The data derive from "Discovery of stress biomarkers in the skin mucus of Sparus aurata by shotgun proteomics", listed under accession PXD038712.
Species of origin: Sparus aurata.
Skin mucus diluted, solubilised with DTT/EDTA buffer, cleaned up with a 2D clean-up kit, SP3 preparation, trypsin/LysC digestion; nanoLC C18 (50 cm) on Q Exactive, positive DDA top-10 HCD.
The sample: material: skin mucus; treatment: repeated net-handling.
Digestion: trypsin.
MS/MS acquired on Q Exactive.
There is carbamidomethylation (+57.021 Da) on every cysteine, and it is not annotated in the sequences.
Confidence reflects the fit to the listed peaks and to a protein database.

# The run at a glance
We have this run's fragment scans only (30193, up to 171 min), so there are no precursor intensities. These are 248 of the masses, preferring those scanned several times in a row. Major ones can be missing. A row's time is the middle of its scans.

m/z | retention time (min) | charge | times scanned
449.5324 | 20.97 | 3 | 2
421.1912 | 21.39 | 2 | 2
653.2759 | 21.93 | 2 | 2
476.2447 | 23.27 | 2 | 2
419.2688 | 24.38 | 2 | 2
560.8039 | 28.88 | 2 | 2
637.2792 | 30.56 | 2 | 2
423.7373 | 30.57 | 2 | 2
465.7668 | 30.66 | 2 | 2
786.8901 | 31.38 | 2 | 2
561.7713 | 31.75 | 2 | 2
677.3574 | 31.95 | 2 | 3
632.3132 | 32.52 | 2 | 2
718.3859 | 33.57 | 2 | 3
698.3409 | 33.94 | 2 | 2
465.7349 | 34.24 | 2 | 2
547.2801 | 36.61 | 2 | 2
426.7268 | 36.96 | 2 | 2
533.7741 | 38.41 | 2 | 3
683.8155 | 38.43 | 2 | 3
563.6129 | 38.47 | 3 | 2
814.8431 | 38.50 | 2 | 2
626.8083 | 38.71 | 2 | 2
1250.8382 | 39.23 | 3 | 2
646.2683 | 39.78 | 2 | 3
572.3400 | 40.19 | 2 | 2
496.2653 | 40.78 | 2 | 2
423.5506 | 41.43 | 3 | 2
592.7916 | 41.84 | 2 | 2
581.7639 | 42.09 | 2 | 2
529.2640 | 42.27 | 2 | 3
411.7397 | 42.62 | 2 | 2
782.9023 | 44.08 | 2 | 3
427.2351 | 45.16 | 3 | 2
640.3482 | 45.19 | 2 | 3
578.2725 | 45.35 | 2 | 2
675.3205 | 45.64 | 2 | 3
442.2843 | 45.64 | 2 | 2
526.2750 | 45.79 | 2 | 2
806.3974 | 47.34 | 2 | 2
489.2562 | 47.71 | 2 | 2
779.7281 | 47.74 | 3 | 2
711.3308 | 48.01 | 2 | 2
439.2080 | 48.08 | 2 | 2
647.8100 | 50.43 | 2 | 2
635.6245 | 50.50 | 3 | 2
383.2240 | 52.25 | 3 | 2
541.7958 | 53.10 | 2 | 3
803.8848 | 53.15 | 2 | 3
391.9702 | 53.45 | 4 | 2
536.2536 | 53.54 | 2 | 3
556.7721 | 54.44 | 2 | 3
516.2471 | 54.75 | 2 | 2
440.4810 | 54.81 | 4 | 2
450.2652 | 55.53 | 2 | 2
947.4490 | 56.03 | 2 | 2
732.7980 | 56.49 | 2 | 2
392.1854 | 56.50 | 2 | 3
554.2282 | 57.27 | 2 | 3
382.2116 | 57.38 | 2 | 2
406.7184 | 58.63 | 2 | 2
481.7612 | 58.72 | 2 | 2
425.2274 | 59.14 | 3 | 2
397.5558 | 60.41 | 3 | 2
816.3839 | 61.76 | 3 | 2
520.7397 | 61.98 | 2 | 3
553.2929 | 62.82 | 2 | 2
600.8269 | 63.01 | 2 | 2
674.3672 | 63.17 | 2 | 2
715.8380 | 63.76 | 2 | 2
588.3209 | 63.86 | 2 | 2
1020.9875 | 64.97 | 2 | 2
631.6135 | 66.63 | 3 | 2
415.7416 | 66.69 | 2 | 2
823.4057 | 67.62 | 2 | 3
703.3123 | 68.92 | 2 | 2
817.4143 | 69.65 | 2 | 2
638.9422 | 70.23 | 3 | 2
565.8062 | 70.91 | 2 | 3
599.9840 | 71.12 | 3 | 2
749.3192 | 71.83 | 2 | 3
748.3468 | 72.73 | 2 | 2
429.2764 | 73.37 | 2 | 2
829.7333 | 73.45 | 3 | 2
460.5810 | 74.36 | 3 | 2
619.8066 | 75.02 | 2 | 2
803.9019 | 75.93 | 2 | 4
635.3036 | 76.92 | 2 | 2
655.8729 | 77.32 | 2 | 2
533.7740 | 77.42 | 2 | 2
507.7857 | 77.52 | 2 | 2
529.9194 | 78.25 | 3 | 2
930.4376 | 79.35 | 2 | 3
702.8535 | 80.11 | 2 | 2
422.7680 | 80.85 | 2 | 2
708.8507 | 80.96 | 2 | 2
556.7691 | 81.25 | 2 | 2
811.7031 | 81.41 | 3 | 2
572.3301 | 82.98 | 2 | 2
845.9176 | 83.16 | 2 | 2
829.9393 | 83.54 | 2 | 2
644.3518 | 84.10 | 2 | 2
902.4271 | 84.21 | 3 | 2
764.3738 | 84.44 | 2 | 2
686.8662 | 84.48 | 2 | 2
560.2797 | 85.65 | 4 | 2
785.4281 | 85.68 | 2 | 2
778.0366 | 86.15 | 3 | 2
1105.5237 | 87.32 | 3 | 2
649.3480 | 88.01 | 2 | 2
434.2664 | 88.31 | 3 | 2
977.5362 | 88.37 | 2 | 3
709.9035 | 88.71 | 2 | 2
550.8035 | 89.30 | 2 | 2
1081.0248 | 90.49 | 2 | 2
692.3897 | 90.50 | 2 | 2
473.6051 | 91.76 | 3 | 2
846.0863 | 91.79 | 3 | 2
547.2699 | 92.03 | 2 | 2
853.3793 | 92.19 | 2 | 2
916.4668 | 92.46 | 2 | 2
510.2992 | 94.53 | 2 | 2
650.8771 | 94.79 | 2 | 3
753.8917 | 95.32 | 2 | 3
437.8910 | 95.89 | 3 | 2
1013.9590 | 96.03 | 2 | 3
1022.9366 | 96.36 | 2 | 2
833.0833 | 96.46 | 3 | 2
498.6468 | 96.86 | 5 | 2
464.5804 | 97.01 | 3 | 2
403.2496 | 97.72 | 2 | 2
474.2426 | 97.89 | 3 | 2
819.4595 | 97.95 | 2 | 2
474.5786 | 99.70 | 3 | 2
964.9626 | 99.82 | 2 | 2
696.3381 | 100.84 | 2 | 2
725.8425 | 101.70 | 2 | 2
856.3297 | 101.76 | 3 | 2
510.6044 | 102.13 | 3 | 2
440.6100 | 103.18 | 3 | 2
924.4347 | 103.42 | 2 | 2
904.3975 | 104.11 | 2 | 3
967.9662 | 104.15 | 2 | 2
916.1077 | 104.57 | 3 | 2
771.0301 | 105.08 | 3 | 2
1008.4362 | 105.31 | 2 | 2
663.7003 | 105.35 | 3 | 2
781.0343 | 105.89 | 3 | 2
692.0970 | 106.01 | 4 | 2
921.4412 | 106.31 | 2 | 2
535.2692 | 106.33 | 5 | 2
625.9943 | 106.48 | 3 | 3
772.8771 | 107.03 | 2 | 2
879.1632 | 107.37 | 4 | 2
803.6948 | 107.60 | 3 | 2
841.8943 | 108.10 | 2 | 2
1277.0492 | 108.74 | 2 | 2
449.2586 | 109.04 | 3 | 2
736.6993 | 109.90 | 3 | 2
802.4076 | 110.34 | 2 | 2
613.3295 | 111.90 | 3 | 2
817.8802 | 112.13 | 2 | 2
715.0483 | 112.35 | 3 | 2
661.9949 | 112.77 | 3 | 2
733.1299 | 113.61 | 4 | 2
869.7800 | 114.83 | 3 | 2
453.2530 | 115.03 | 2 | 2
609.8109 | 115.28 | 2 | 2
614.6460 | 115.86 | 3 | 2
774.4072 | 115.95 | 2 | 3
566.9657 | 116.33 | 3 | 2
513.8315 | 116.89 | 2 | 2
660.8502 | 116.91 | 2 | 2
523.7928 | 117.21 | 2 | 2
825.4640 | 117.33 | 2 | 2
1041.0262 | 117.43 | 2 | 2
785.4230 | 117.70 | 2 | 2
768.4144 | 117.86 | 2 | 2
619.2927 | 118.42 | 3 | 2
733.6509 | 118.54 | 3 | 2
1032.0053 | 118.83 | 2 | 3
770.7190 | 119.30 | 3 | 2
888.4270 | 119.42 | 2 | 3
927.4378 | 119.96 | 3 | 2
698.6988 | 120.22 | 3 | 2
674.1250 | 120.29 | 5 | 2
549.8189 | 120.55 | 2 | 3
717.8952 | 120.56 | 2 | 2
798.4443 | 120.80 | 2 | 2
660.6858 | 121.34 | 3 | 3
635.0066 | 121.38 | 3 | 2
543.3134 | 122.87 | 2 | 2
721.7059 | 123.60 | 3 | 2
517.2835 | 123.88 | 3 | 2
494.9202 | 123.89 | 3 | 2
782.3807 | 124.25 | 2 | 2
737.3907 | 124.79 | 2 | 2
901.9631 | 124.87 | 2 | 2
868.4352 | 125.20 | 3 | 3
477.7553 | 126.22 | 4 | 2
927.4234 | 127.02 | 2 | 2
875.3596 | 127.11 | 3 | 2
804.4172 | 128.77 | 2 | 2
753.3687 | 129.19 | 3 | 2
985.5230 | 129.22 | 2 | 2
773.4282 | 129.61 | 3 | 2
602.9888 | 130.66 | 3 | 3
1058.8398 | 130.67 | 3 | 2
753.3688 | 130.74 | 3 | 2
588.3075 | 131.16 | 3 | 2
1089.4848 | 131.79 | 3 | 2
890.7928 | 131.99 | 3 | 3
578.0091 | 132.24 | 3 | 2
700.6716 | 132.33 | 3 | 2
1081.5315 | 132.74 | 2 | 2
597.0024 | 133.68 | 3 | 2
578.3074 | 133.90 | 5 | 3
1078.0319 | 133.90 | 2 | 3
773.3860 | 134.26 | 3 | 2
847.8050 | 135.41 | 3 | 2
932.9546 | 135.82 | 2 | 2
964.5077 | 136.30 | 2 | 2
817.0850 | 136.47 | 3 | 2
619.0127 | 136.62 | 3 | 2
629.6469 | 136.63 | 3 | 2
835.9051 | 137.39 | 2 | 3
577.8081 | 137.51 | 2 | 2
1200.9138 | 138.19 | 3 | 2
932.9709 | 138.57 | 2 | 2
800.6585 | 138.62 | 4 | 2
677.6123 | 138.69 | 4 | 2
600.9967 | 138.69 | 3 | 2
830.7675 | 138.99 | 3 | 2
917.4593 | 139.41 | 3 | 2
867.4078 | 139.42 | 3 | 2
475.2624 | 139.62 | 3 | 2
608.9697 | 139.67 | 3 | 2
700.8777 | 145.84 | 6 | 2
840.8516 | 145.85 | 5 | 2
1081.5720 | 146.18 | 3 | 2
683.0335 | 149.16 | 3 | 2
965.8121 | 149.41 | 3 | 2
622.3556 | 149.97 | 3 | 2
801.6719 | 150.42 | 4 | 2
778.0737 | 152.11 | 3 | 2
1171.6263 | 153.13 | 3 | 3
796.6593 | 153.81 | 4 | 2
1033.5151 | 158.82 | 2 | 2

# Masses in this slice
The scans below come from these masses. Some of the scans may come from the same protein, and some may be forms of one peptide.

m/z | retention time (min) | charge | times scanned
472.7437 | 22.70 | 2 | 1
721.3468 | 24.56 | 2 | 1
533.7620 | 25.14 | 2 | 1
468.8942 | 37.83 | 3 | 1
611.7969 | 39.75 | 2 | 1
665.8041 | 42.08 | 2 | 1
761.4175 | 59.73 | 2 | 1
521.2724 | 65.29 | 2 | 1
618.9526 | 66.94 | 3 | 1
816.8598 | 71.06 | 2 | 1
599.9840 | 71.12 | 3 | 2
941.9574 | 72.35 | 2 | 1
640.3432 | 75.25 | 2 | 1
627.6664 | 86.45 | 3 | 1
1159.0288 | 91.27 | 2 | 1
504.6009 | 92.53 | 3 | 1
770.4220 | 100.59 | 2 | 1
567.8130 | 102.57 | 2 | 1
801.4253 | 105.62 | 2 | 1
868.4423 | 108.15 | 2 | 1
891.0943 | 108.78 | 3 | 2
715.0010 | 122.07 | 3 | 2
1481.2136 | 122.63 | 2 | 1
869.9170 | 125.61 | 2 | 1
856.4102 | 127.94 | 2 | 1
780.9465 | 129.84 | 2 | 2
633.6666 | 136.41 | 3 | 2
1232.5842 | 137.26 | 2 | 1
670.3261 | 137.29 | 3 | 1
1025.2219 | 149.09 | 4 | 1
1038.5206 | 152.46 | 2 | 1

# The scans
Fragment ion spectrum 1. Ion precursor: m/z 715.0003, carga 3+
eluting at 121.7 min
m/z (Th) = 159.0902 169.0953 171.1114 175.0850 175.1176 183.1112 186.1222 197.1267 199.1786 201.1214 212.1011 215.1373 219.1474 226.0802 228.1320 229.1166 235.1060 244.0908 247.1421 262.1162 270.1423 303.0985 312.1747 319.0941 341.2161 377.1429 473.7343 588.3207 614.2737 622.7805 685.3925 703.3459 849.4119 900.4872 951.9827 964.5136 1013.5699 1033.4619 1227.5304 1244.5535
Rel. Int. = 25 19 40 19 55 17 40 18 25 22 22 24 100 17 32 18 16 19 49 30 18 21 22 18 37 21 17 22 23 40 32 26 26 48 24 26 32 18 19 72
Peak labels: 175.12 -> y1 | 312.17 -> y2 | 588.32 -> y4 | 703.35 -> y5 | 1033.46 -> y8 | 1244.55 -> y10 | 622.78 -> y10++ | 247.14 -> b2 | 1227.53 -> y10-NH3 | 614.27 -> y10-NH3++ | 219.15 -> a2 | 377.14 -> int NFD
Possible sequences:
1. FVINFDYPNNSEDYIHR: high
Protein: RNA helicase (DDX5, A0A671TY49)

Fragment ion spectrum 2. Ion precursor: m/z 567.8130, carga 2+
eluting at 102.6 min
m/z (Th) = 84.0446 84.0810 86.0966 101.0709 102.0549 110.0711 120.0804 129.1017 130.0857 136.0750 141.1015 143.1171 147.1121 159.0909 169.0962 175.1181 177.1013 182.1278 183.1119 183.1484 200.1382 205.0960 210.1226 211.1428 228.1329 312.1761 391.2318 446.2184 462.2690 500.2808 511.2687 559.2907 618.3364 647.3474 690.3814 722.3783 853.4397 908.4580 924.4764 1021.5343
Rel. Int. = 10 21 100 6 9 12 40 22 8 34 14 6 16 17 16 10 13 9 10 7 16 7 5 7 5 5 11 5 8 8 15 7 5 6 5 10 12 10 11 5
Peak labels: 147.11 -> y1 | 391.23 -> y3 | 462.27 -> y4 | 690.38 -> y6 | 853.44 -> y7 | 924.48 -> y8 | 1021.53 -> y9 | 511.27 -> y9++ | 211.14 -> b2 | 129.10 -> y1-H2O | 130.09 -> y1-NH3 | 183.15 -> a2 | 141.10 -> int PA-CO | 169.10 -> int PA | 84.08 -> imm K-NH3 | 86.10 -> imm L/I | 120.08 -> imm F | 136.08 -> imm Y
Possible sequences:
1. IPAYLDAPFK: very high
Protein: Platelet-activating factor acetylhydrolase (PLA2G7, A0A671VME2)

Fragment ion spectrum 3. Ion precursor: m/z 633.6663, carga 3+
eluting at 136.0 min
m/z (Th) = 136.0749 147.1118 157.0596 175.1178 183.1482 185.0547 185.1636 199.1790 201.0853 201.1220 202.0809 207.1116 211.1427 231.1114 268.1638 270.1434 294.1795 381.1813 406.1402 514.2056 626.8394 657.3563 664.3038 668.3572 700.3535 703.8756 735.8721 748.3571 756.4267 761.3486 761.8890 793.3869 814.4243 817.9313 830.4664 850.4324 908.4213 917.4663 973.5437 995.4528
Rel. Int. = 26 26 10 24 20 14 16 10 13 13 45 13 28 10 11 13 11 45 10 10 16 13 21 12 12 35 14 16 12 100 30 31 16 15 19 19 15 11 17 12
Peak labels: 147.11 -> y1 | 664.30 -> y5 | 761.35 -> y6 | 381.18 -> y6++ | 908.42 -> y7 | 995.45 -> y8 | 973.54 -> b9-H2O | 268.16 -> int PLG | 514.21 -> int PCQQ
Possible sequences:
1. KLPLGFTFSFPCQQTK: high
Protein: Hexokinase-2 (hk2, A0A671Y8X4)

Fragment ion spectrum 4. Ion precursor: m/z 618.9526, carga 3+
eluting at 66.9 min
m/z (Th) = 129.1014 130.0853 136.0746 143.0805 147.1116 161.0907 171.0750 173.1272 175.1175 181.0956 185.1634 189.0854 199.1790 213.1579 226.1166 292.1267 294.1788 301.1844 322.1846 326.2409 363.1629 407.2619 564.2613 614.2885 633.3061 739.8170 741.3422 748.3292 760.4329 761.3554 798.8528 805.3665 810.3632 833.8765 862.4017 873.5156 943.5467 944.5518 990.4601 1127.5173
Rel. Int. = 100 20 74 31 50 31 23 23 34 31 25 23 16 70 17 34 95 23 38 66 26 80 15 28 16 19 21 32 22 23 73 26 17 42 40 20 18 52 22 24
Peak labels: none made
Possible sequences: no reliable match

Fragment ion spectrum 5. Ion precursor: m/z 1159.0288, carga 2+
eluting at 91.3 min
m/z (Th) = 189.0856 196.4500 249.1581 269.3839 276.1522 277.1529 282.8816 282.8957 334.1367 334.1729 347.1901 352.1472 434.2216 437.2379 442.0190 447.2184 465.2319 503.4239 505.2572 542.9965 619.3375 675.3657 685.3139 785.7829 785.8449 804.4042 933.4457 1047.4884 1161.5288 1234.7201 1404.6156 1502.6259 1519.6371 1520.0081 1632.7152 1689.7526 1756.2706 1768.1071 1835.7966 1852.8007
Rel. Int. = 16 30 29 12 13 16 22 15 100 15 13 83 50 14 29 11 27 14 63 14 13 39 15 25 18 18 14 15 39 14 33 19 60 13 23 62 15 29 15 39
Peak labels: 276.15 -> y2 | 347.19 -> y3 | 434.22 -> y4 | 505.26 -> y5 | 675.37 -> y7 | 804.40 -> y8 | 933.45 -> y9 | 1047.49 -> y10 | 1161.53 -> y11 | 1404.62 -> y13 | 1519.64 -> y14 | 1632.72 -> y15 | 1689.75 -> y16 | 1852.80 -> y17 | 189.09 -> b2 | 352.15 -> b3 | 465.23 -> b4 | 685.31 -> b6 | 1502.63 -> y14-NH3 | 1835.80 -> y17-NH3 | 334.14 -> b3-H2O | 447.22 -> b4-H2O | 437.24 -> a4 | 249.16 -> int YI-CO | 277.15 -> int YI | 334.17 -> int IYG
Possible sequences:
1. TSYIYGIDNENNEEGLASAEK: very high
Protein: Hexokinase-2 (hk2, A0A671Y8X4)

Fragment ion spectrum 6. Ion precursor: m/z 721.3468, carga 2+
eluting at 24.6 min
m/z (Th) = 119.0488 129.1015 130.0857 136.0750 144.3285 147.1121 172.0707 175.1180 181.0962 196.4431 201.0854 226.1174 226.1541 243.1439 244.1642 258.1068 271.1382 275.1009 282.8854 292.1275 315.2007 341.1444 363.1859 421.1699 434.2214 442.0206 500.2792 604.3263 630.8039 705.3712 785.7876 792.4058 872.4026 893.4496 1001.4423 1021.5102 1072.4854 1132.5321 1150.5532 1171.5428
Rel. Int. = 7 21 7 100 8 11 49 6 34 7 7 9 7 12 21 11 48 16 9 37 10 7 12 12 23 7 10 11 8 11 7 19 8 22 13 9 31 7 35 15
Peak labels: 147.11 -> y1 | 363.19 -> y3 | 434.22 -> y4 | 604.33 -> y6 | 705.37 -> y7 | 792.41 -> y8 | 893.45 -> y9 | 1021.51 -> y10 | 1150.55 -> y11 | 292.13 -> b2 | 421.17 -> b3 | 129.10 -> y1-H2O | 130.09 -> y1-NH3 | 1132.53 -> y11-H2O | 630.80 -> y12-H2O++ | 275.10 -> b2-NH3 | 258.11 -> int QE | 136.08 -> imm Y
Possible sequences:
1. YQEQTSTGIASEK: very high
Protein: IkappaB kinase (IKBKB, A0A671YHB7)

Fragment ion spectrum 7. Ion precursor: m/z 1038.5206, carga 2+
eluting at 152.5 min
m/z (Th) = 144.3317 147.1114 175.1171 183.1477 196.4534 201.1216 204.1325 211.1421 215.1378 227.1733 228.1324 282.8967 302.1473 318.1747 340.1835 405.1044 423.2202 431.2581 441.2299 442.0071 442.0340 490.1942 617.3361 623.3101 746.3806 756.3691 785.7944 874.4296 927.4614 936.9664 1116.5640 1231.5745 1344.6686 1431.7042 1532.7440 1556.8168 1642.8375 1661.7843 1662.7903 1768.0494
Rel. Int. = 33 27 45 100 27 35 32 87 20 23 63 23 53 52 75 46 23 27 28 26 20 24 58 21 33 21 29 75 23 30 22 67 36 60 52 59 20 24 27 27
Peak labels: 147.11 -> y1 | 204.13 -> y2 | 318.17 -> y3 | 431.26 -> y4 | 617.34 -> y5 | 746.38 -> y6 | 874.43 -> y7 | 1116.56 -> y9 | 1231.57 -> y10 | 1344.67 -> y11 | 1431.70 -> y12 | 1532.74 -> y13 | 1661.78 -> y14 | 302.15 -> b3 | 927.46 -> y16-H2O++ | 183.15 -> int PL-CO | 201.12 -> int SL | 211.14 -> int PL | 228.13 -> int LN | 340.18 -> int PLE | 441.23 -> int PLET | 1662.79 -> y14 isotope
Possible sequences:
1. GFPLETSLDEIQEWLNGK: very high
Protein: Small RNA binding exonuclease protection factor La (SSB, A0A671YSQ5)

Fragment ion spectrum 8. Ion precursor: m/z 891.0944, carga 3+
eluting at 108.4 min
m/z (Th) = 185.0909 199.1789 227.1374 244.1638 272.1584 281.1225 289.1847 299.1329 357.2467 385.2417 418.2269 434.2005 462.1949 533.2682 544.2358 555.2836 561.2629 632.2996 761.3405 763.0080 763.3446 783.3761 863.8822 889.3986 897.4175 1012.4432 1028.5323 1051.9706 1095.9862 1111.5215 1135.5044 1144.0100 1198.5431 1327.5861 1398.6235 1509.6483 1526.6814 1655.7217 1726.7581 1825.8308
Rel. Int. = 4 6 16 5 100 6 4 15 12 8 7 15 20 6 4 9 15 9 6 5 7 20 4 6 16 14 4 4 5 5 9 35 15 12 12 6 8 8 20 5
Peak labels: 289.18 -> y3 | 418.23 -> y4 | 555.28 -> y5 | 783.38 -> y7 | 897.42 -> y8 | 1012.44 -> y9 | 1111.52 -> y10 | 1198.54 -> y11 | 1327.59 -> y12 | 1398.62 -> y13 | 1526.68 -> y14 | 1655.72 -> y15 | 1726.76 -> y16 | 863.88 -> y16++ | 1825.83 -> y17 | 1051.97 -> y19++ | 1144.01 -> y21++ | 272.16 -> b3 | 385.24 -> b4 | 1509.65 -> y14-NH3 | 1135.50 -> y21-NH3++ | 244.16 -> a3 | 357.25 -> a4 | 185.09 -> int PS | 281.12 -> int PSN-H2O | 299.13 -> int PSN | 462.19 -> int PSNY | 561.26 -> int PSNYV | 632.30 -> int PSNYVA
Possible sequences:
1. TGLIPSNYVAEQAESVDNPMHEAAK: very high
Protein: Osteoclast-stimulating factor 1 (OSTF1, A0A671UW34)

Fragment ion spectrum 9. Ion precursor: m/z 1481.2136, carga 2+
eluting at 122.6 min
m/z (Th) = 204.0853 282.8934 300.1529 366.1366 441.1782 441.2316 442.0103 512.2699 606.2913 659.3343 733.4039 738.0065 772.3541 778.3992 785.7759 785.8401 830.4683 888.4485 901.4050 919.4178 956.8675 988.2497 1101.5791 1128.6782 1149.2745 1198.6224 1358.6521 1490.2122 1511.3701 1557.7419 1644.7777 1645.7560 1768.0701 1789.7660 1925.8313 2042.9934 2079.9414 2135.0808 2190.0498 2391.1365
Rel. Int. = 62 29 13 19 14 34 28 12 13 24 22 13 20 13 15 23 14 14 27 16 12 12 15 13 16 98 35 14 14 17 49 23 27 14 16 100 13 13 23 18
Peak labels: 733.40 -> y7 | 1101.58 -> y11 | 1198.62 -> y12 | 1358.65 -> y13 | 1557.74 -> y15 | 1644.78 -> y16 | 2042.99 -> y20 | 2190.05 -> y21 | 772.35 -> b7 | 919.42 -> b8 | 441.18 -> b4-H2O | 901.41 -> b8-H2O | 300.15 -> int PTT | 441.23 -> int EPTI | 512.27 -> int PTIEA | 659.33 -> int PTIEAF
Possible sequences:
1. MEPTIEAFPTTVSAQCPPAAEGTSLVEK: high
Protein: Fetuin B (LOC115591718, A0A671VS13)

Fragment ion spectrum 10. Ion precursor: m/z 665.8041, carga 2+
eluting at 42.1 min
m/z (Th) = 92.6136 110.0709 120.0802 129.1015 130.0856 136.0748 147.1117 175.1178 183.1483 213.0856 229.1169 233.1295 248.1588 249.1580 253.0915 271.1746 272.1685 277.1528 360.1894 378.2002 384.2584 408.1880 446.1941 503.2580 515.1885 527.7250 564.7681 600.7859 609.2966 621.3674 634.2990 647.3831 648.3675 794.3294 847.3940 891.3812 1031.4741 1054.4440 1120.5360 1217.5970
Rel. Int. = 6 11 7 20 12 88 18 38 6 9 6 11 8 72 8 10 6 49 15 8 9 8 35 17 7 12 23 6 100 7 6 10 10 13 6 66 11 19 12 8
Peak labels: 147.11 -> y1 | 634.30 -> y5 | 794.33 -> y6 | 891.38 -> y7 | 446.19 -> y7++ | 1054.44 -> y8 | 527.73 -> y8++ | 277.15 -> b2 | 129.10 -> y1-H2O | 130.09 -> y1-NH3 | 249.16 -> a2 | 515.19 -> int PCQE | 136.07 -> imm Y
Possible sequences:
1. LYYPCQETEK: very high
Protein: Platelet-activating factor acetylhydrolase (PLA2G7, A0A671VME2)

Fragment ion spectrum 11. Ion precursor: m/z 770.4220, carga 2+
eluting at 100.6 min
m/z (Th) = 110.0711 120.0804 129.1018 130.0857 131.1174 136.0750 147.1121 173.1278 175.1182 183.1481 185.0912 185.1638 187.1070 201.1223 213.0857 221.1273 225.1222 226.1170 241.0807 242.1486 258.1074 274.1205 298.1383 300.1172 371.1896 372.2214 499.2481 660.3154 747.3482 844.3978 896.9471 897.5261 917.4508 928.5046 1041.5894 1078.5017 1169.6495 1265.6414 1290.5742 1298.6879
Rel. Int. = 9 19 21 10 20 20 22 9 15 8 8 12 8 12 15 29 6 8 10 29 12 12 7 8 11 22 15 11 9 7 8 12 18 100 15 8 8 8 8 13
Peak labels: 175.12 -> y1 | 928.50 -> y8 | 1041.59 -> y9 | 1169.65 -> y10 | 1298.69 -> y11 | 242.15 -> b2 | 371.19 -> b3 | 499.25 -> b4 | 225.12 -> b2-NH3
Possible sequences:
1. LQEQIPEVSEIVR: high
Protein: Conserved oligomeric Golgi complex subunit 2 (COG2, A0A671TSV0)

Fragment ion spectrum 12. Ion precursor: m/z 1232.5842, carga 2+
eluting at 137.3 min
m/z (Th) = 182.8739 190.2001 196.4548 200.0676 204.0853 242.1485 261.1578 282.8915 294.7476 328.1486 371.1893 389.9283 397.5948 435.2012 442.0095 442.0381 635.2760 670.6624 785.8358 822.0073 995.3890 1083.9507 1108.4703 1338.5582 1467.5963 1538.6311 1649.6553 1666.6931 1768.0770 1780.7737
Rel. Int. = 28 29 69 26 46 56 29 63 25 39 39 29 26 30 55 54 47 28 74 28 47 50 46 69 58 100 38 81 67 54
Peak labels: 261.16 -> y2 | 1780.77 -> b16
Possible sequences:
1. YRALAAM[+15.9949]SEHFSQTNGTPPQNK: very low
Protein: Inosine triphosphate pyrophosphatase (ITPA, A0A671V3V9), if the peptide is right

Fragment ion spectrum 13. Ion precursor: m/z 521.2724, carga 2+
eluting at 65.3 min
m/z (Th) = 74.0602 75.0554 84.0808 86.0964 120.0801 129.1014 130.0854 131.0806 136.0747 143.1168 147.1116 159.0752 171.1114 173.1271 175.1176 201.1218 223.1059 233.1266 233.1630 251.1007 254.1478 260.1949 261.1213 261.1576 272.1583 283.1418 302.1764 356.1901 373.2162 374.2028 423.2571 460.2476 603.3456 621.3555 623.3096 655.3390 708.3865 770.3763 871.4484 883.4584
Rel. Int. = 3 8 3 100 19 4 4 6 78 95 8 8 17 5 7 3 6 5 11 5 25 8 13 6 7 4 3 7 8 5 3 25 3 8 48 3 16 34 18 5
Peak labels: 175.12 -> y1 | 373.22 -> y3 | 460.25 -> y4 | 623.31 -> y5 | 770.38 -> y6 | 883.46 -> y7 | 159.08 -> b2 | 272.16 -> b3 | 356.19 -> y3-NH3 | 254.15 -> b3-H2O | 131.08 -> a2 | 173.13 -> int SL-CO | 201.12 -> int SL | 223.11 -> int YS-CO | 233.16 -> int LF-CO | 251.10 -> int YS | 261.16 -> int LF | 74.06 -> imm T | 86.10 -> imm L/I | 120.08 -> imm F | 136.07 -> imm Y
Possible sequences:
1. ASLFYSPTR: very high
Protein: Fetuin B (LOC115591718, A0A671VS13)

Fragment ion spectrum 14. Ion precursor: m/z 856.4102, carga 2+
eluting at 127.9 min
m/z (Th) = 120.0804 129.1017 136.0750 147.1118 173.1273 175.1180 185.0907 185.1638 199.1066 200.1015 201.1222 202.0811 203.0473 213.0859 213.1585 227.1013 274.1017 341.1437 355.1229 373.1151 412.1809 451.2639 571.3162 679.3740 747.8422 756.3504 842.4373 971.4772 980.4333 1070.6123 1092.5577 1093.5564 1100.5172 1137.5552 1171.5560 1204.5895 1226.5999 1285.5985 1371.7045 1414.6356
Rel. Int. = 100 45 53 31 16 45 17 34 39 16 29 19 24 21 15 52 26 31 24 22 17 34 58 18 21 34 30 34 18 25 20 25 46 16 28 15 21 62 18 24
Peak labels: 175.12 -> y1 | 451.26 -> y3 | 679.37 -> y5 | 842.44 -> y6 | 971.48 -> y7 | 1100.52 -> y8 | 1171.56 -> y9 | 1285.60 -> y10 | 1414.64 -> y11 | 756.35 -> y12++ | 201.12 -> b2 | 747.84 -> y12-NH3++ | 173.13 -> a2 | 341.14 -> int PEN | 412.18 -> int PENA | 136.08 -> imm Y
Possible sequences:
1. LSPENAEEYIDYLR: very high
Protein: Pre-mRNA-splicing factor SYF1 (XAB2, A0A671XFX3)

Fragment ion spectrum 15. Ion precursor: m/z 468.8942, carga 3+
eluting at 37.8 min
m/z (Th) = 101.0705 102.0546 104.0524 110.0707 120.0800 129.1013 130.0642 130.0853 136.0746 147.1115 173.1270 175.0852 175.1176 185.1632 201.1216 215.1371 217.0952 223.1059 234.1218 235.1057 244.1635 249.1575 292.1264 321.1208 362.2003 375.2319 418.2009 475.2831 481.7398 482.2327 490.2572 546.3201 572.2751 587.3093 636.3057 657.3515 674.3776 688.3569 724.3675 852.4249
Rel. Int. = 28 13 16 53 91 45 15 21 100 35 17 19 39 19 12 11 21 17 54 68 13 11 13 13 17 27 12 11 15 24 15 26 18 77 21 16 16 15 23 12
Peak labels: 175.12 -> y1 | 375.23 -> y3 | 490.26 -> y4 | 587.31 -> y5 | 724.37 -> y6 | 852.42 -> y7 | 572.28 -> y9++ | 418.20 -> y7-NH3++ | 481.74 -> y8-H2O++ | 482.23 -> y8-NH3++ | 234.12 -> a2 | 173.13 -> int VT-CO | 201.12 -> int VT | 292.13 -> int YQ | 101.07 -> imm Q | 110.07 -> imm H | 120.08 -> imm F | 136.07 -> imm Y
Possible sequences:
1. NFYQQHPDVTR: very high
Protein: RNA helicase (DDX5, A0A671TY49)

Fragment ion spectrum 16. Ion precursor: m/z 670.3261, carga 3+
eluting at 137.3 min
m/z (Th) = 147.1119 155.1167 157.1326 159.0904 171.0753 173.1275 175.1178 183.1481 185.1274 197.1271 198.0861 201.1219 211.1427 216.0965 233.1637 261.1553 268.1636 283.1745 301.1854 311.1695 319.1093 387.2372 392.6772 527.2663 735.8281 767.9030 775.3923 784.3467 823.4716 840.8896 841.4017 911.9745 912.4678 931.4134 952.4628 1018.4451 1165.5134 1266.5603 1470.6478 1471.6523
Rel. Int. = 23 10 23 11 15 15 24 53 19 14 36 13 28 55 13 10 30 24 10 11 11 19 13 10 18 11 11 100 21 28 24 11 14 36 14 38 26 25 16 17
Peak labels: 175.12 -> y1 | 527.27 -> y4 | 784.35 -> y6 | 392.68 -> y6++ | 931.41 -> y7 | 1018.45 -> y8 | 1165.51 -> y9 | 1266.56 -> y10 | 1470.65 -> y12 | 735.83 -> y12++ | 840.89 -> y14++ | 216.10 -> b3 | 198.09 -> b3-H2O | 311.17 -> b4-H2O | 173.13 -> int SL-CO | 183.15 -> int LP-CO | 201.12 -> int SL | 211.14 -> int LP | 268.16 -> int PLG | 1471.65 -> y12 isotope
Possible sequences:
1. GASLPLGFTFSFPCHQSR: very high
Protein: Hexokinase-2 (hk2, A0A671Y8X4)

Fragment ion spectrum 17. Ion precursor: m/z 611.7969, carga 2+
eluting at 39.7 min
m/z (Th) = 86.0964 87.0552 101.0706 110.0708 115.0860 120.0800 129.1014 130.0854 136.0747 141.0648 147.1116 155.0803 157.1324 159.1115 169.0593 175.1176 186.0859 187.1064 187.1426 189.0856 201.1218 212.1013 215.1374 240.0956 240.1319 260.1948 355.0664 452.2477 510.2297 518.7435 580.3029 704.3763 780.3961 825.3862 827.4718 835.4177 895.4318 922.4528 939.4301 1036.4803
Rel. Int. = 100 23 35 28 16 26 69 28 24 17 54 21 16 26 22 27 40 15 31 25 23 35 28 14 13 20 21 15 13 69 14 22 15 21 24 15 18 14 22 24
Peak labels: 147.11 -> y1 | 452.25 -> y4 | 580.30 -> y5 | 825.39 -> y7 | 939.43 -> y8 | 1036.48 -> y9 | 518.74 -> y9++ | 187.11 -> b2 | 129.10 -> y1-H2O | 130.09 -> y1-NH3 | 510.23 -> y9-NH3++ | 159.11 -> a2 | 87.06 -> imm N | 101.07 -> imm Q | 120.08 -> imm F
Possible sequences:
1. VSPNNMQGFTK: very high
Protein: Histone deacetylase (hdac3, A0A671XZV7)

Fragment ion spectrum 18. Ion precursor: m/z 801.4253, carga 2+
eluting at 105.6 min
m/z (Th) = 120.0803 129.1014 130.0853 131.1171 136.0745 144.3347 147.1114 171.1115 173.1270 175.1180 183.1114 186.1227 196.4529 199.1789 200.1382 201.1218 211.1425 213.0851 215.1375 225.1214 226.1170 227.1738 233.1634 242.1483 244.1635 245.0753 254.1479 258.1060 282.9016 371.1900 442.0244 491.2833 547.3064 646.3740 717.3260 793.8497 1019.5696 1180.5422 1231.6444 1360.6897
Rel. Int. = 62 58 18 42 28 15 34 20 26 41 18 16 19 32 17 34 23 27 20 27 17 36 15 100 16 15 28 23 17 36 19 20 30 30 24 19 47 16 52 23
Peak labels: 147.11 -> y1 | 547.31 -> y5 | 646.37 -> y6 | 1019.57 -> y9 | 1231.64 -> y11 | 1360.69 -> y12 | 242.15 -> b2 | 371.19 -> b3 | 129.10 -> y1-H2O | 130.09 -> y1-NH3 | 225.12 -> b2-NH3 | 136.07 -> imm Y
Possible sequences:
1. LQEPDPYIVALSEK: high
Protein: Nicotinate phosphoribosyltransferase (NAPRT, A0A671WFT6)

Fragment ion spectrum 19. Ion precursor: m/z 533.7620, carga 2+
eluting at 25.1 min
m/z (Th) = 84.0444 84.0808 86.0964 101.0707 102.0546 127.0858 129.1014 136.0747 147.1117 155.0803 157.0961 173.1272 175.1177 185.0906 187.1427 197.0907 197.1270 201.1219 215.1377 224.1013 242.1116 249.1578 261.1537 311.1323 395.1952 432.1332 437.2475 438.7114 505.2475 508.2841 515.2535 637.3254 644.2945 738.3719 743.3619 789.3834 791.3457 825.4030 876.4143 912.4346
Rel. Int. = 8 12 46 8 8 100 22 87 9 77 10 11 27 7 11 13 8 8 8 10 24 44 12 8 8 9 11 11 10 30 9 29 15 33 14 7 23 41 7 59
Peak labels: 175.12 -> y1 | 437.25 -> y3 | 508.28 -> y4 | 637.33 -> y5 | 738.37 -> y6 | 825.40 -> y7 | 912.43 -> y8 | 505.25 -> y9++ | 155.08 -> b2 | 242.11 -> b3 | 224.10 -> b3-H2O | 311.13 -> b4-H2O | 127.09 -> a2 | 157.10 -> int PS-CO | 185.09 -> int PS | 84.04 -> imm E-H2O | 102.05 -> imm E | 136.07 -> imm Y
Possible sequences:
1. GPSSTEAYVR: very high
Protein: Phosphoinositide phospholipase C (PLCD1, A0A671YCM3)

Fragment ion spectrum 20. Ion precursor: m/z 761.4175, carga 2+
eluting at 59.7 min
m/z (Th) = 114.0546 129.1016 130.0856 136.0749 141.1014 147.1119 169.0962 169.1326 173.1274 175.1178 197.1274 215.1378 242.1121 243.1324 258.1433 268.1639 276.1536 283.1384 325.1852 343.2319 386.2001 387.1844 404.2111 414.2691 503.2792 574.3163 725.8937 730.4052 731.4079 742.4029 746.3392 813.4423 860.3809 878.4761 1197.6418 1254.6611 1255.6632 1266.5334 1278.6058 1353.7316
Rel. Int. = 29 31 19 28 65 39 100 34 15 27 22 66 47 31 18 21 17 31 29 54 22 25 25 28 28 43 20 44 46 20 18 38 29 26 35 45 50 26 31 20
Peak labels: 147.11 -> y1 | 343.23 -> y3 | 414.27 -> y4 | 742.40 -> y7 | 813.44 -> y8 | 1197.64 -> y12 | 1254.66 -> y13 | 1353.73 -> y14 | 725.89 -> y15++ | 169.10 -> b2 | 268.16 -> b3 | 325.19 -> b4 | 129.10 -> y1-H2O | 130.09 -> y1-NH3 | 141.10 -> a2 | 242.11 -> int GPS | 1255.66 -> y13 isotope
Possible sequences:
1. APVGPSSIAAQEAPVK: very high
Protein: Eukaryotic translation initiation factor 4 gamma, 1a (EIF4G1, A0A671UT41)

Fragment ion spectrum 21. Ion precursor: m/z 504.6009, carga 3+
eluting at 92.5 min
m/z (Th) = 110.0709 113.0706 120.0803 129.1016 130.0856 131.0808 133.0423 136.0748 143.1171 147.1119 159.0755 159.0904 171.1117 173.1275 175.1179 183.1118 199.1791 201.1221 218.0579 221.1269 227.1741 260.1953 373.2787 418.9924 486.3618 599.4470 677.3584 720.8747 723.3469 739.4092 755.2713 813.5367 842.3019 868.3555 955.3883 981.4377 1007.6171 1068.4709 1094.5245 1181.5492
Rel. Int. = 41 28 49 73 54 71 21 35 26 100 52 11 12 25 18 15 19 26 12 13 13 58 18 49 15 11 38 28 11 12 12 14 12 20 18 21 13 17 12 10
Peak labels: 147.11 -> y1 | 260.20 -> y2 | 373.28 -> y3 | 486.36 -> y4 | 599.45 -> y5 | 813.54 -> y7 | 1007.62 -> y9 | 677.36 -> y12++ | 720.87 -> y13++ | 159.08 -> b2 | 129.10 -> y1-H2O | 130.09 -> y1-NH3 | 131.08 -> a2 | 199.18 -> int IL-CO | 218.06 -> int GC | 227.17 -> int IL | 110.07 -> imm H | 133.04 -> imm C(cam)
Possible sequences:
1. ASGCEGHDVILLLK: very high
Protein: Hexokinase-2 (hk2, A0A671Y8X4)

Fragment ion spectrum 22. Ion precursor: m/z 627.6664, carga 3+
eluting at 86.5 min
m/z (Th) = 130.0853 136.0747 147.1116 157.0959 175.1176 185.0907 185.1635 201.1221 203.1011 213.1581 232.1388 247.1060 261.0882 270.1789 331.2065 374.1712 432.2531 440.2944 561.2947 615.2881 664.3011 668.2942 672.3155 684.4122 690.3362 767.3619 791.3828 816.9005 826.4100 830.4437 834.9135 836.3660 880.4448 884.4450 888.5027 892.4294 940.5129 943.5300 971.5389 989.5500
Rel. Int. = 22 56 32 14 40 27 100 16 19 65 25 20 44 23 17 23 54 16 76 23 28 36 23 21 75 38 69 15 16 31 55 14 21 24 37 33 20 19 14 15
Peak labels: 175.12 -> y1 | 232.14 -> y2 | 331.21 -> y3 | 432.25 -> y4 | 561.29 -> y5 | 690.34 -> y6 | 791.38 -> y7 | 892.43 -> y8 | 834.91 -> y15++ | 884.45 -> y16++ | 213.16 -> b2 | 440.29 -> b4 | 684.41 -> b6 | 888.50 -> b8 | 989.55 -> b9 | 664.30 -> y12-NH3++ | 971.54 -> b9-H2O | 185.16 -> a2 | 157.10 -> int VG | 185.09 -> int TT-H2O | 201.12 -> int TV | 203.10 -> int TT
Possible sequences:
1. IVARPFFGTTTEETVGR: very high
Protein: Heme-binding protein soul4 (soul4, A0A671TFH8)

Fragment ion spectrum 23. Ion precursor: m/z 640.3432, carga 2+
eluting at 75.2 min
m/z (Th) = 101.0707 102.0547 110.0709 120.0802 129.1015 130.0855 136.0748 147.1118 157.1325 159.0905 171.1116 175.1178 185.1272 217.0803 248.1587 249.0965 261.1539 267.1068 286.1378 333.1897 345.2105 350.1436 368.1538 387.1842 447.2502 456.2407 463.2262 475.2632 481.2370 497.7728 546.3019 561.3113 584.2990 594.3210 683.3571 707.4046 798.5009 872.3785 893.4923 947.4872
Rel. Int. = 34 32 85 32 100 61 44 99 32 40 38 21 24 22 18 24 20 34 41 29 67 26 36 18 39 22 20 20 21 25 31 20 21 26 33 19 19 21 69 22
Peak labels: 147.11 -> y1 | 333.19 -> y2 | 475.26 -> y4 | 546.30 -> y5 | 683.36 -> y6 | 893.49 -> y8 | 447.25 -> y8++ | 497.77 -> y9++ | 171.11 -> b2 | 286.14 -> b3 | 387.18 -> b4 | 947.49 -> b10 | 129.10 -> y1-H2O | 130.09 -> y1-NH3 | 217.08 -> int DT | 561.31 -> int PLHAAA | 110.07 -> imm H | 159.09 -> imm W
Possible sequences:
1. LGDTPLHAAAWK: very high
Protein: Osteoclast-stimulating factor 1 (OSTF1, A0A671UW34)

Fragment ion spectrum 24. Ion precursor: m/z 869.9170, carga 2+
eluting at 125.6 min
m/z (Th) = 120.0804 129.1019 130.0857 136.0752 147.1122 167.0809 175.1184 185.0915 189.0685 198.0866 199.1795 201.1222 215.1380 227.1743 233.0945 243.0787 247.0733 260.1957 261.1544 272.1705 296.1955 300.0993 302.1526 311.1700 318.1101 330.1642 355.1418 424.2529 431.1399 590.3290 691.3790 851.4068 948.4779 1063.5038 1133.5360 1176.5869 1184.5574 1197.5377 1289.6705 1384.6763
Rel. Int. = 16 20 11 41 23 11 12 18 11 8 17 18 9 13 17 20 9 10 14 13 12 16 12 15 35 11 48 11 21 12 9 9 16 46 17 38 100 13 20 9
Peak labels: 147.11 -> y1 | 260.20 -> y2 | 590.33 -> y5 | 691.38 -> y6 | 948.48 -> y8 | 1063.50 -> y9 | 1176.59 -> y10 | 1289.67 -> y11 | 318.11 -> b3 | 129.10 -> y1-H2O | 130.09 -> y1-NH3 | 243.08 -> b2-H2O | 300.10 -> b3-H2O | 431.14 -> b4-H2O | 233.09 -> a2 | 302.15 -> int GML
Possible sequences:
1. EMGMLLDEQTGCLLK picked at isotope +1: very high
Protein: Small RNA binding exonuclease protection factor La (SSB, A0A671YSQ5)

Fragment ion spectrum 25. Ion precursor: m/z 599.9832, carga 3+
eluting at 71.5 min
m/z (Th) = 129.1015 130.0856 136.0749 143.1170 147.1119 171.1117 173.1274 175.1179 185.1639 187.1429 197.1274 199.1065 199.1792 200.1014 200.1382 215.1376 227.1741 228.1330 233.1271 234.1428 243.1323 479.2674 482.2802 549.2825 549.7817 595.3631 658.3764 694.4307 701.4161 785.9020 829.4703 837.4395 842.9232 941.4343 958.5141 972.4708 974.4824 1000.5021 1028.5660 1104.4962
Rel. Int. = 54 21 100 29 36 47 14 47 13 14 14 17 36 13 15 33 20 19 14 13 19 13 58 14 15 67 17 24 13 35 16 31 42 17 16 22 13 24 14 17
Peak labels: 175.12 -> y1 | 482.28 -> y4 | 595.36 -> y5 | 694.43 -> y6 | 785.90 -> y13++ | 842.92 -> y14++ | 228.13 -> b2 | 941.43 -> b8 | 1104.50 -> b9 | 233.13 -> y4-NH3++ | 200.14 -> a2 | 143.12 -> int LG-CO | 171.11 -> int LG | 136.07 -> imm Y
Possible sequences:
1. INQDRQEGYVLGLHR: very high
Protein: Fetuin B (LOC115591718, A0A671VS13)

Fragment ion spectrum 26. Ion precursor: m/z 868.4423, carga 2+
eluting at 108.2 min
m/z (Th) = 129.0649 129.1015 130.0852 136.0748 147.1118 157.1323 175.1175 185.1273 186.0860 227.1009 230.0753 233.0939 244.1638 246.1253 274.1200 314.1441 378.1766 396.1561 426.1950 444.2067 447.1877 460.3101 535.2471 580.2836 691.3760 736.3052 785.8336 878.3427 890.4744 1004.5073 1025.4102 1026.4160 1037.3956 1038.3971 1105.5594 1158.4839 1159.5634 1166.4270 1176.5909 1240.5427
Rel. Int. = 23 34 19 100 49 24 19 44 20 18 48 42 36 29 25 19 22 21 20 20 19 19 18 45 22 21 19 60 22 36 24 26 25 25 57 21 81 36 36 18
Peak labels: 147.11 -> y1 | 460.31 -> y4 | 691.38 -> y6 | 890.47 -> y8 | 1004.51 -> y9 | 1105.56 -> y10 | 1176.59 -> y11 | 185.13 -> b2 | 129.10 -> y1-H2O | 130.09 -> y1-NH3 | 1159.56 -> y11-NH3 | 580.28 -> y11-NH3++ | 157.13 -> a2 | 314.14 -> int NAQ | 447.19 -> int ALDM[+15.9949]
Possible sequences:
1. LALDM[+15.9949]ATNAQCASLLK: very high
Protein: Osteoclast-stimulating factor 1 (OSTF1, A0A671UW34)

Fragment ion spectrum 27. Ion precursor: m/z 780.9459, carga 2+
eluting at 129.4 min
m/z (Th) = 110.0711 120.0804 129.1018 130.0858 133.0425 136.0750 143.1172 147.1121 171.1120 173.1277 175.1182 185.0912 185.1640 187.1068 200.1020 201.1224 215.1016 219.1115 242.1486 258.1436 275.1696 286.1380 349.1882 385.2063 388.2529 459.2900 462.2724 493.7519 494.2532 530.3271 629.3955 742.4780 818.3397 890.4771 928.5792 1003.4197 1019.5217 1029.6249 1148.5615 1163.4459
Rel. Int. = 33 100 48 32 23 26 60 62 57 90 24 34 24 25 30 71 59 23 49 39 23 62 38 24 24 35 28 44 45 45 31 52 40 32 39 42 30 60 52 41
Peak labels: 147.11 -> y1 | 275.17 -> y2 | 388.25 -> y3 | 459.29 -> y4 | 530.33 -> y5 | 629.40 -> y6 | 742.48 -> y7 | 928.58 -> y9 | 1029.62 -> y10 | 201.12 -> b2 | 129.10 -> y1-H2O | 130.09 -> y1-NH3 | 258.14 -> y2-NH3 | 385.21 -> b4-H2O | 173.13 -> a2 | 242.15 -> int VAA
Possible sequences:
1. SLTTETSVIVAALQK: very high
Protein: Small RNA binding exonuclease protection factor La (SSB, A0A671YSQ5)
Likely also present: VDAQEEWELLAMK/2 at m/z 781.38, with 215.10 -> b2 | 286.14 -> b3 | 349.19 -> y3 | 462.27 -> y4 | 890.48 -> y7 | 1019.52 -> y8 | 1148.56 -> y9

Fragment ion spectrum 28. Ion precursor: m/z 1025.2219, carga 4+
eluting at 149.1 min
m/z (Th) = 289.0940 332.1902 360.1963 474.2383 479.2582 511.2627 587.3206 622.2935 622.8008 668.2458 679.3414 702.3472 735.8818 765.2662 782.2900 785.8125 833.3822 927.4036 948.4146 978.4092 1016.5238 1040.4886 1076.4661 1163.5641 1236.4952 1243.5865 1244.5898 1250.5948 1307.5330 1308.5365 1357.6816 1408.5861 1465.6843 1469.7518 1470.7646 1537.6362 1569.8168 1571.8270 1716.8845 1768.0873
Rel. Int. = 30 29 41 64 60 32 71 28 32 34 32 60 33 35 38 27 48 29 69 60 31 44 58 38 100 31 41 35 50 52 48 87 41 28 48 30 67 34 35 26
Peak labels: 360.20 -> y3 | 474.24 -> y4 | 587.32 -> y5 | 702.35 -> y6 | 833.38 -> y7 | 948.41 -> y8 | 1076.47 -> y9 | 1236.50 -> y10 | 1307.53 -> y11 | 1408.59 -> y12 | 668.25 -> b6 | 782.29 -> b7 | 978.41 -> b9 | 765.27 -> b7-NH3 | 289.09 -> int CQ | 511.26 -> int PLWN | 1308.54 -> y11 isotope
Possible sequences:
1. TDSSNYNPVPLWNAGCQIVALNFQTACQDMDLNQGR: high
Protein: Phosphoinositide phospholipase C (PLCD1, A0A671YCM3)

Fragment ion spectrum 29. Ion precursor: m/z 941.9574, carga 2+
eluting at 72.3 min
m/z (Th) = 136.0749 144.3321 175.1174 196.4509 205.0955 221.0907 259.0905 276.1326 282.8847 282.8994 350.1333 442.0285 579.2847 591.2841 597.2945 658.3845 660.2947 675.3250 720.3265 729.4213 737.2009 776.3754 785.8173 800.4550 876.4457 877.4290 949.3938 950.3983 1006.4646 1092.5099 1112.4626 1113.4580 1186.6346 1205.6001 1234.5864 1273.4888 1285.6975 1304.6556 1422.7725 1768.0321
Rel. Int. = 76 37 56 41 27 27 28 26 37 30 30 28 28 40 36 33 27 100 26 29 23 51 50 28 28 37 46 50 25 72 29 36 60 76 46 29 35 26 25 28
Peak labels: 675.33 -> y6 | 776.38 -> y7 | 877.43 -> y8 | 1092.51 -> y10 | 1205.60 -> y11 | 1304.66 -> y12 | 1006.46 -> b9 | 660.29 -> b6-H2O | 136.07 -> imm Y
Possible sequences:
1. ESAYQVLSQTTPENTSK: high
Protein: Molecule interacting with CasL protein 1 (MICAL1, A0A671UJ42)
Likely also present: ALSTSHVDTAVAAPSSVLR/2 at m/z 941.51, with 175.12 -> y1 | 597.29 -> b6 | 658.38 -> y6 | 729.42 -> y7 | 800.46 -> y8 | 1186.63 -> y12 | 1285.70 -> y13

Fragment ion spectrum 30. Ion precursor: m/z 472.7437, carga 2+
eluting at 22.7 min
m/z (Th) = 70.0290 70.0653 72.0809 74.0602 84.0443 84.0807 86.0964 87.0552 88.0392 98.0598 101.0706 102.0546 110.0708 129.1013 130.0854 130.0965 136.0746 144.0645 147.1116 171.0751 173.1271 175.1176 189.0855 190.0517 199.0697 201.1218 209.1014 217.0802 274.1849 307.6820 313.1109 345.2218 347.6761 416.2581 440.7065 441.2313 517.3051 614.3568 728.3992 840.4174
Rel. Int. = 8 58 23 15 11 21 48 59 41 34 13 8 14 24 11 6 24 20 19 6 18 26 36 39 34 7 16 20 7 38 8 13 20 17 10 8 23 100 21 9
Peak labels: 175.12 -> y1 | 274.18 -> y2 | 345.22 -> y3 | 416.26 -> y4 | 517.31 -> y5 | 614.36 -> y6 | 307.68 -> y6++ | 728.40 -> y7 | 217.08 -> b2 | 199.07 -> b2-H2O | 313.11 -> b3-H2O | 88.04 -> a1 | 189.09 -> a2 | 70.07 -> imm P | 72.08 -> imm V | 74.06 -> imm T | 87.06 -> imm N
Possible sequences:
1. DTNPTAAVR: very high
Protein: Hexokinase-2 (hk2, A0A671Y8X4)

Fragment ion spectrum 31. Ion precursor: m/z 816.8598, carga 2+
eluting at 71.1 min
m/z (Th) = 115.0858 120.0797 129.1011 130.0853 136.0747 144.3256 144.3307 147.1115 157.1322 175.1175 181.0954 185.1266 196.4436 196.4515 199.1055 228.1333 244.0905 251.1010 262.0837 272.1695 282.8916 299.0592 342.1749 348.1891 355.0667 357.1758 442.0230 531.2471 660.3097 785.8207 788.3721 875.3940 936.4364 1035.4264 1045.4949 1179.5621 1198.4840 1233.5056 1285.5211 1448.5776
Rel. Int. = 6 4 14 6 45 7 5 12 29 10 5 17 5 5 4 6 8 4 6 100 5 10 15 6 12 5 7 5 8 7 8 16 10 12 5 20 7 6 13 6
Peak labels: 175.12 -> y1 | 272.17 -> y2 | 660.31 -> y5 | 788.37 -> y6 | 875.39 -> y7 | 1035.43 -> y8 | 1198.48 -> y9 | 1285.52 -> y10 | 1448.58 -> y11 | 185.13 -> b2 | 348.19 -> b3 | 157.13 -> a2 | 251.10 -> int YS | 136.07 -> imm Y
Possible sequences:
1. AIYSYCSQICDPR: very high
Protein: Pre-mRNA-splicing factor SYF1 (XAB2, A0A671XFX3)

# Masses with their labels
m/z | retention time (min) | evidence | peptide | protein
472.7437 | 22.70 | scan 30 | DTNPTAAVR | hk2
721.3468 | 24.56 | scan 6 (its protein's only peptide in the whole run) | YQEQTSTGIASEK | IKBKB (rests on one peptide)
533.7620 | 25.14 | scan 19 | GPSSTEAYVR | PLCD1
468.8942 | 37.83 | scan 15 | NFYQQHPDVTR | DDX5
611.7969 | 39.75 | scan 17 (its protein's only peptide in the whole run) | VSPNNMQGFTK | hdac3 (rests on one peptide)
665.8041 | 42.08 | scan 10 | LYYPCQETEK | PLA2G7
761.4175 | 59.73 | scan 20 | APVGPSSIAAQEAPVK | EIF4G1
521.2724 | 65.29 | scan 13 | ASLFYSPTR | Fetuin B (A0A671VS13)
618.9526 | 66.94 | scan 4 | unknown | -
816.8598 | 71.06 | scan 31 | AIYSYCSQICDPR | XAB2
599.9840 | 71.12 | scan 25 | INQDRQEGYVLGLHR | Fetuin B (A0A671VS13)
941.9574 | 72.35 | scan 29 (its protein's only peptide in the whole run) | ESAYQVLSQTTPENTSK | MICAL1 (rests on one peptide)
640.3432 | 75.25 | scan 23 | LGDTPLHAAAWK | OSTF1
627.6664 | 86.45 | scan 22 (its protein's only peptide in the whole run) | IVARPFFGTTTEETVGR | soul4 (rests on one peptide)
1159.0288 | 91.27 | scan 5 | TSYIYGIDNENNEEGLASAEK | hk2
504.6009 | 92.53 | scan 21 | ASGCEGHDVILLLK | hk2
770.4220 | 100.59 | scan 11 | LQEQIPEVSEIVR | COG2
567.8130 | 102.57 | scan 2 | IPAYLDAPFK | PLA2G7
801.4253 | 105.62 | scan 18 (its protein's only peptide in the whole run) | LQEPDPYIVALSEK | NAPRT (rests on one peptide)
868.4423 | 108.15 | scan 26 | LALDM[+15.9949]ATNAQCASLLK | OSTF1
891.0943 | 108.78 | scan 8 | TGLIPSNYVAEQAESVDNPMHEAAK | OSTF1
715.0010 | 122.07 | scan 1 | FVINFDYPNNSEDYIHR | DDX5
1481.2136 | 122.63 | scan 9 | MEPTIEAFPTTVSAQCPPAAEGTSLVEK | Fetuin B (A0A671VS13)
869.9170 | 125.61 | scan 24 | EMGMLLDEQTGCLLK picked at isotope +1 | SSB
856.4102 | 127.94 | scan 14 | LSPENAEEYIDYLR | XAB2
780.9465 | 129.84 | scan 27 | SLTTETSVIVAALQK | SSB
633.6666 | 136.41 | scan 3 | KLPLGFTFSFPCQQTK | hk2
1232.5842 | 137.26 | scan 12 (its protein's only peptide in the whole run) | YRALAAM[+15.9949]SEHFSQTNGTPPQNK (only a guess) | ITPA, if the peptide is right (rests on one peptide)
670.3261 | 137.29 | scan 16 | GASLPLGFTFSFPCHQSR | hk2
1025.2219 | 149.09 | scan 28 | TDSSNYNPVPLWNAGCQIVALNFQTACQDMDLNQGR | PLCD1
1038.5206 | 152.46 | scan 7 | GFPLETSLDEIQEWLNGK | SSB

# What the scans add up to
- Scans 1 and 15: 2 peptides of RNA helicase (DDX5, A0A671TY49). These scans cover residues 76-86 and 431-447 of its 635 residues.
- Scans 2 and 10: 2 peptides of Platelet-activating factor acetylhydrolase (PLA2G7, A0A671VME2). These scans cover residues 70-79 and 119-128 of its 434 residues.
- Scans 3, 5, 16, 21 and 30: 5 peptides of Hexokinase-2 (hk2, A0A671Y8X4). These scans cover residues 54-62, 147-162, 336-356, 595-612 and 627-640 of its 920 residues.
- Scans 7, 24 and 27: 3 peptides of Small RNA binding exonuclease protection factor La (SSB, A0A671YSQ5). These scans cover residues 58-72, 115-132 and 221-235 of its 392 residues.
- Scans 8, 23 and 26: 3 peptides of Osteoclast-stimulating factor 1 (OSTF1, A0A671UW34). These scans cover residues 58-82, 139-150 and 175-190 of its 214 residues.
- Scans 9, 13 and 25: 3 peptides of Fetuin B (LOC115591718, A0A671VS13). These scans cover residues 132-146, 323-331 and 553-580 of its 592 residues.
- Scans 14 and 31: 2 peptides of Pre-mRNA-splicing factor SYF1 (XAB2, A0A671XFX3). These scans cover residues 197-210 and 708-720 of its 855 residues.
- Scans 19 and 28: 2 peptides of Phosphoinositide phospholipase C (PLCD1, A0A671YCM3). These scans cover residues 342-351 and 573-608 of its 774 residues.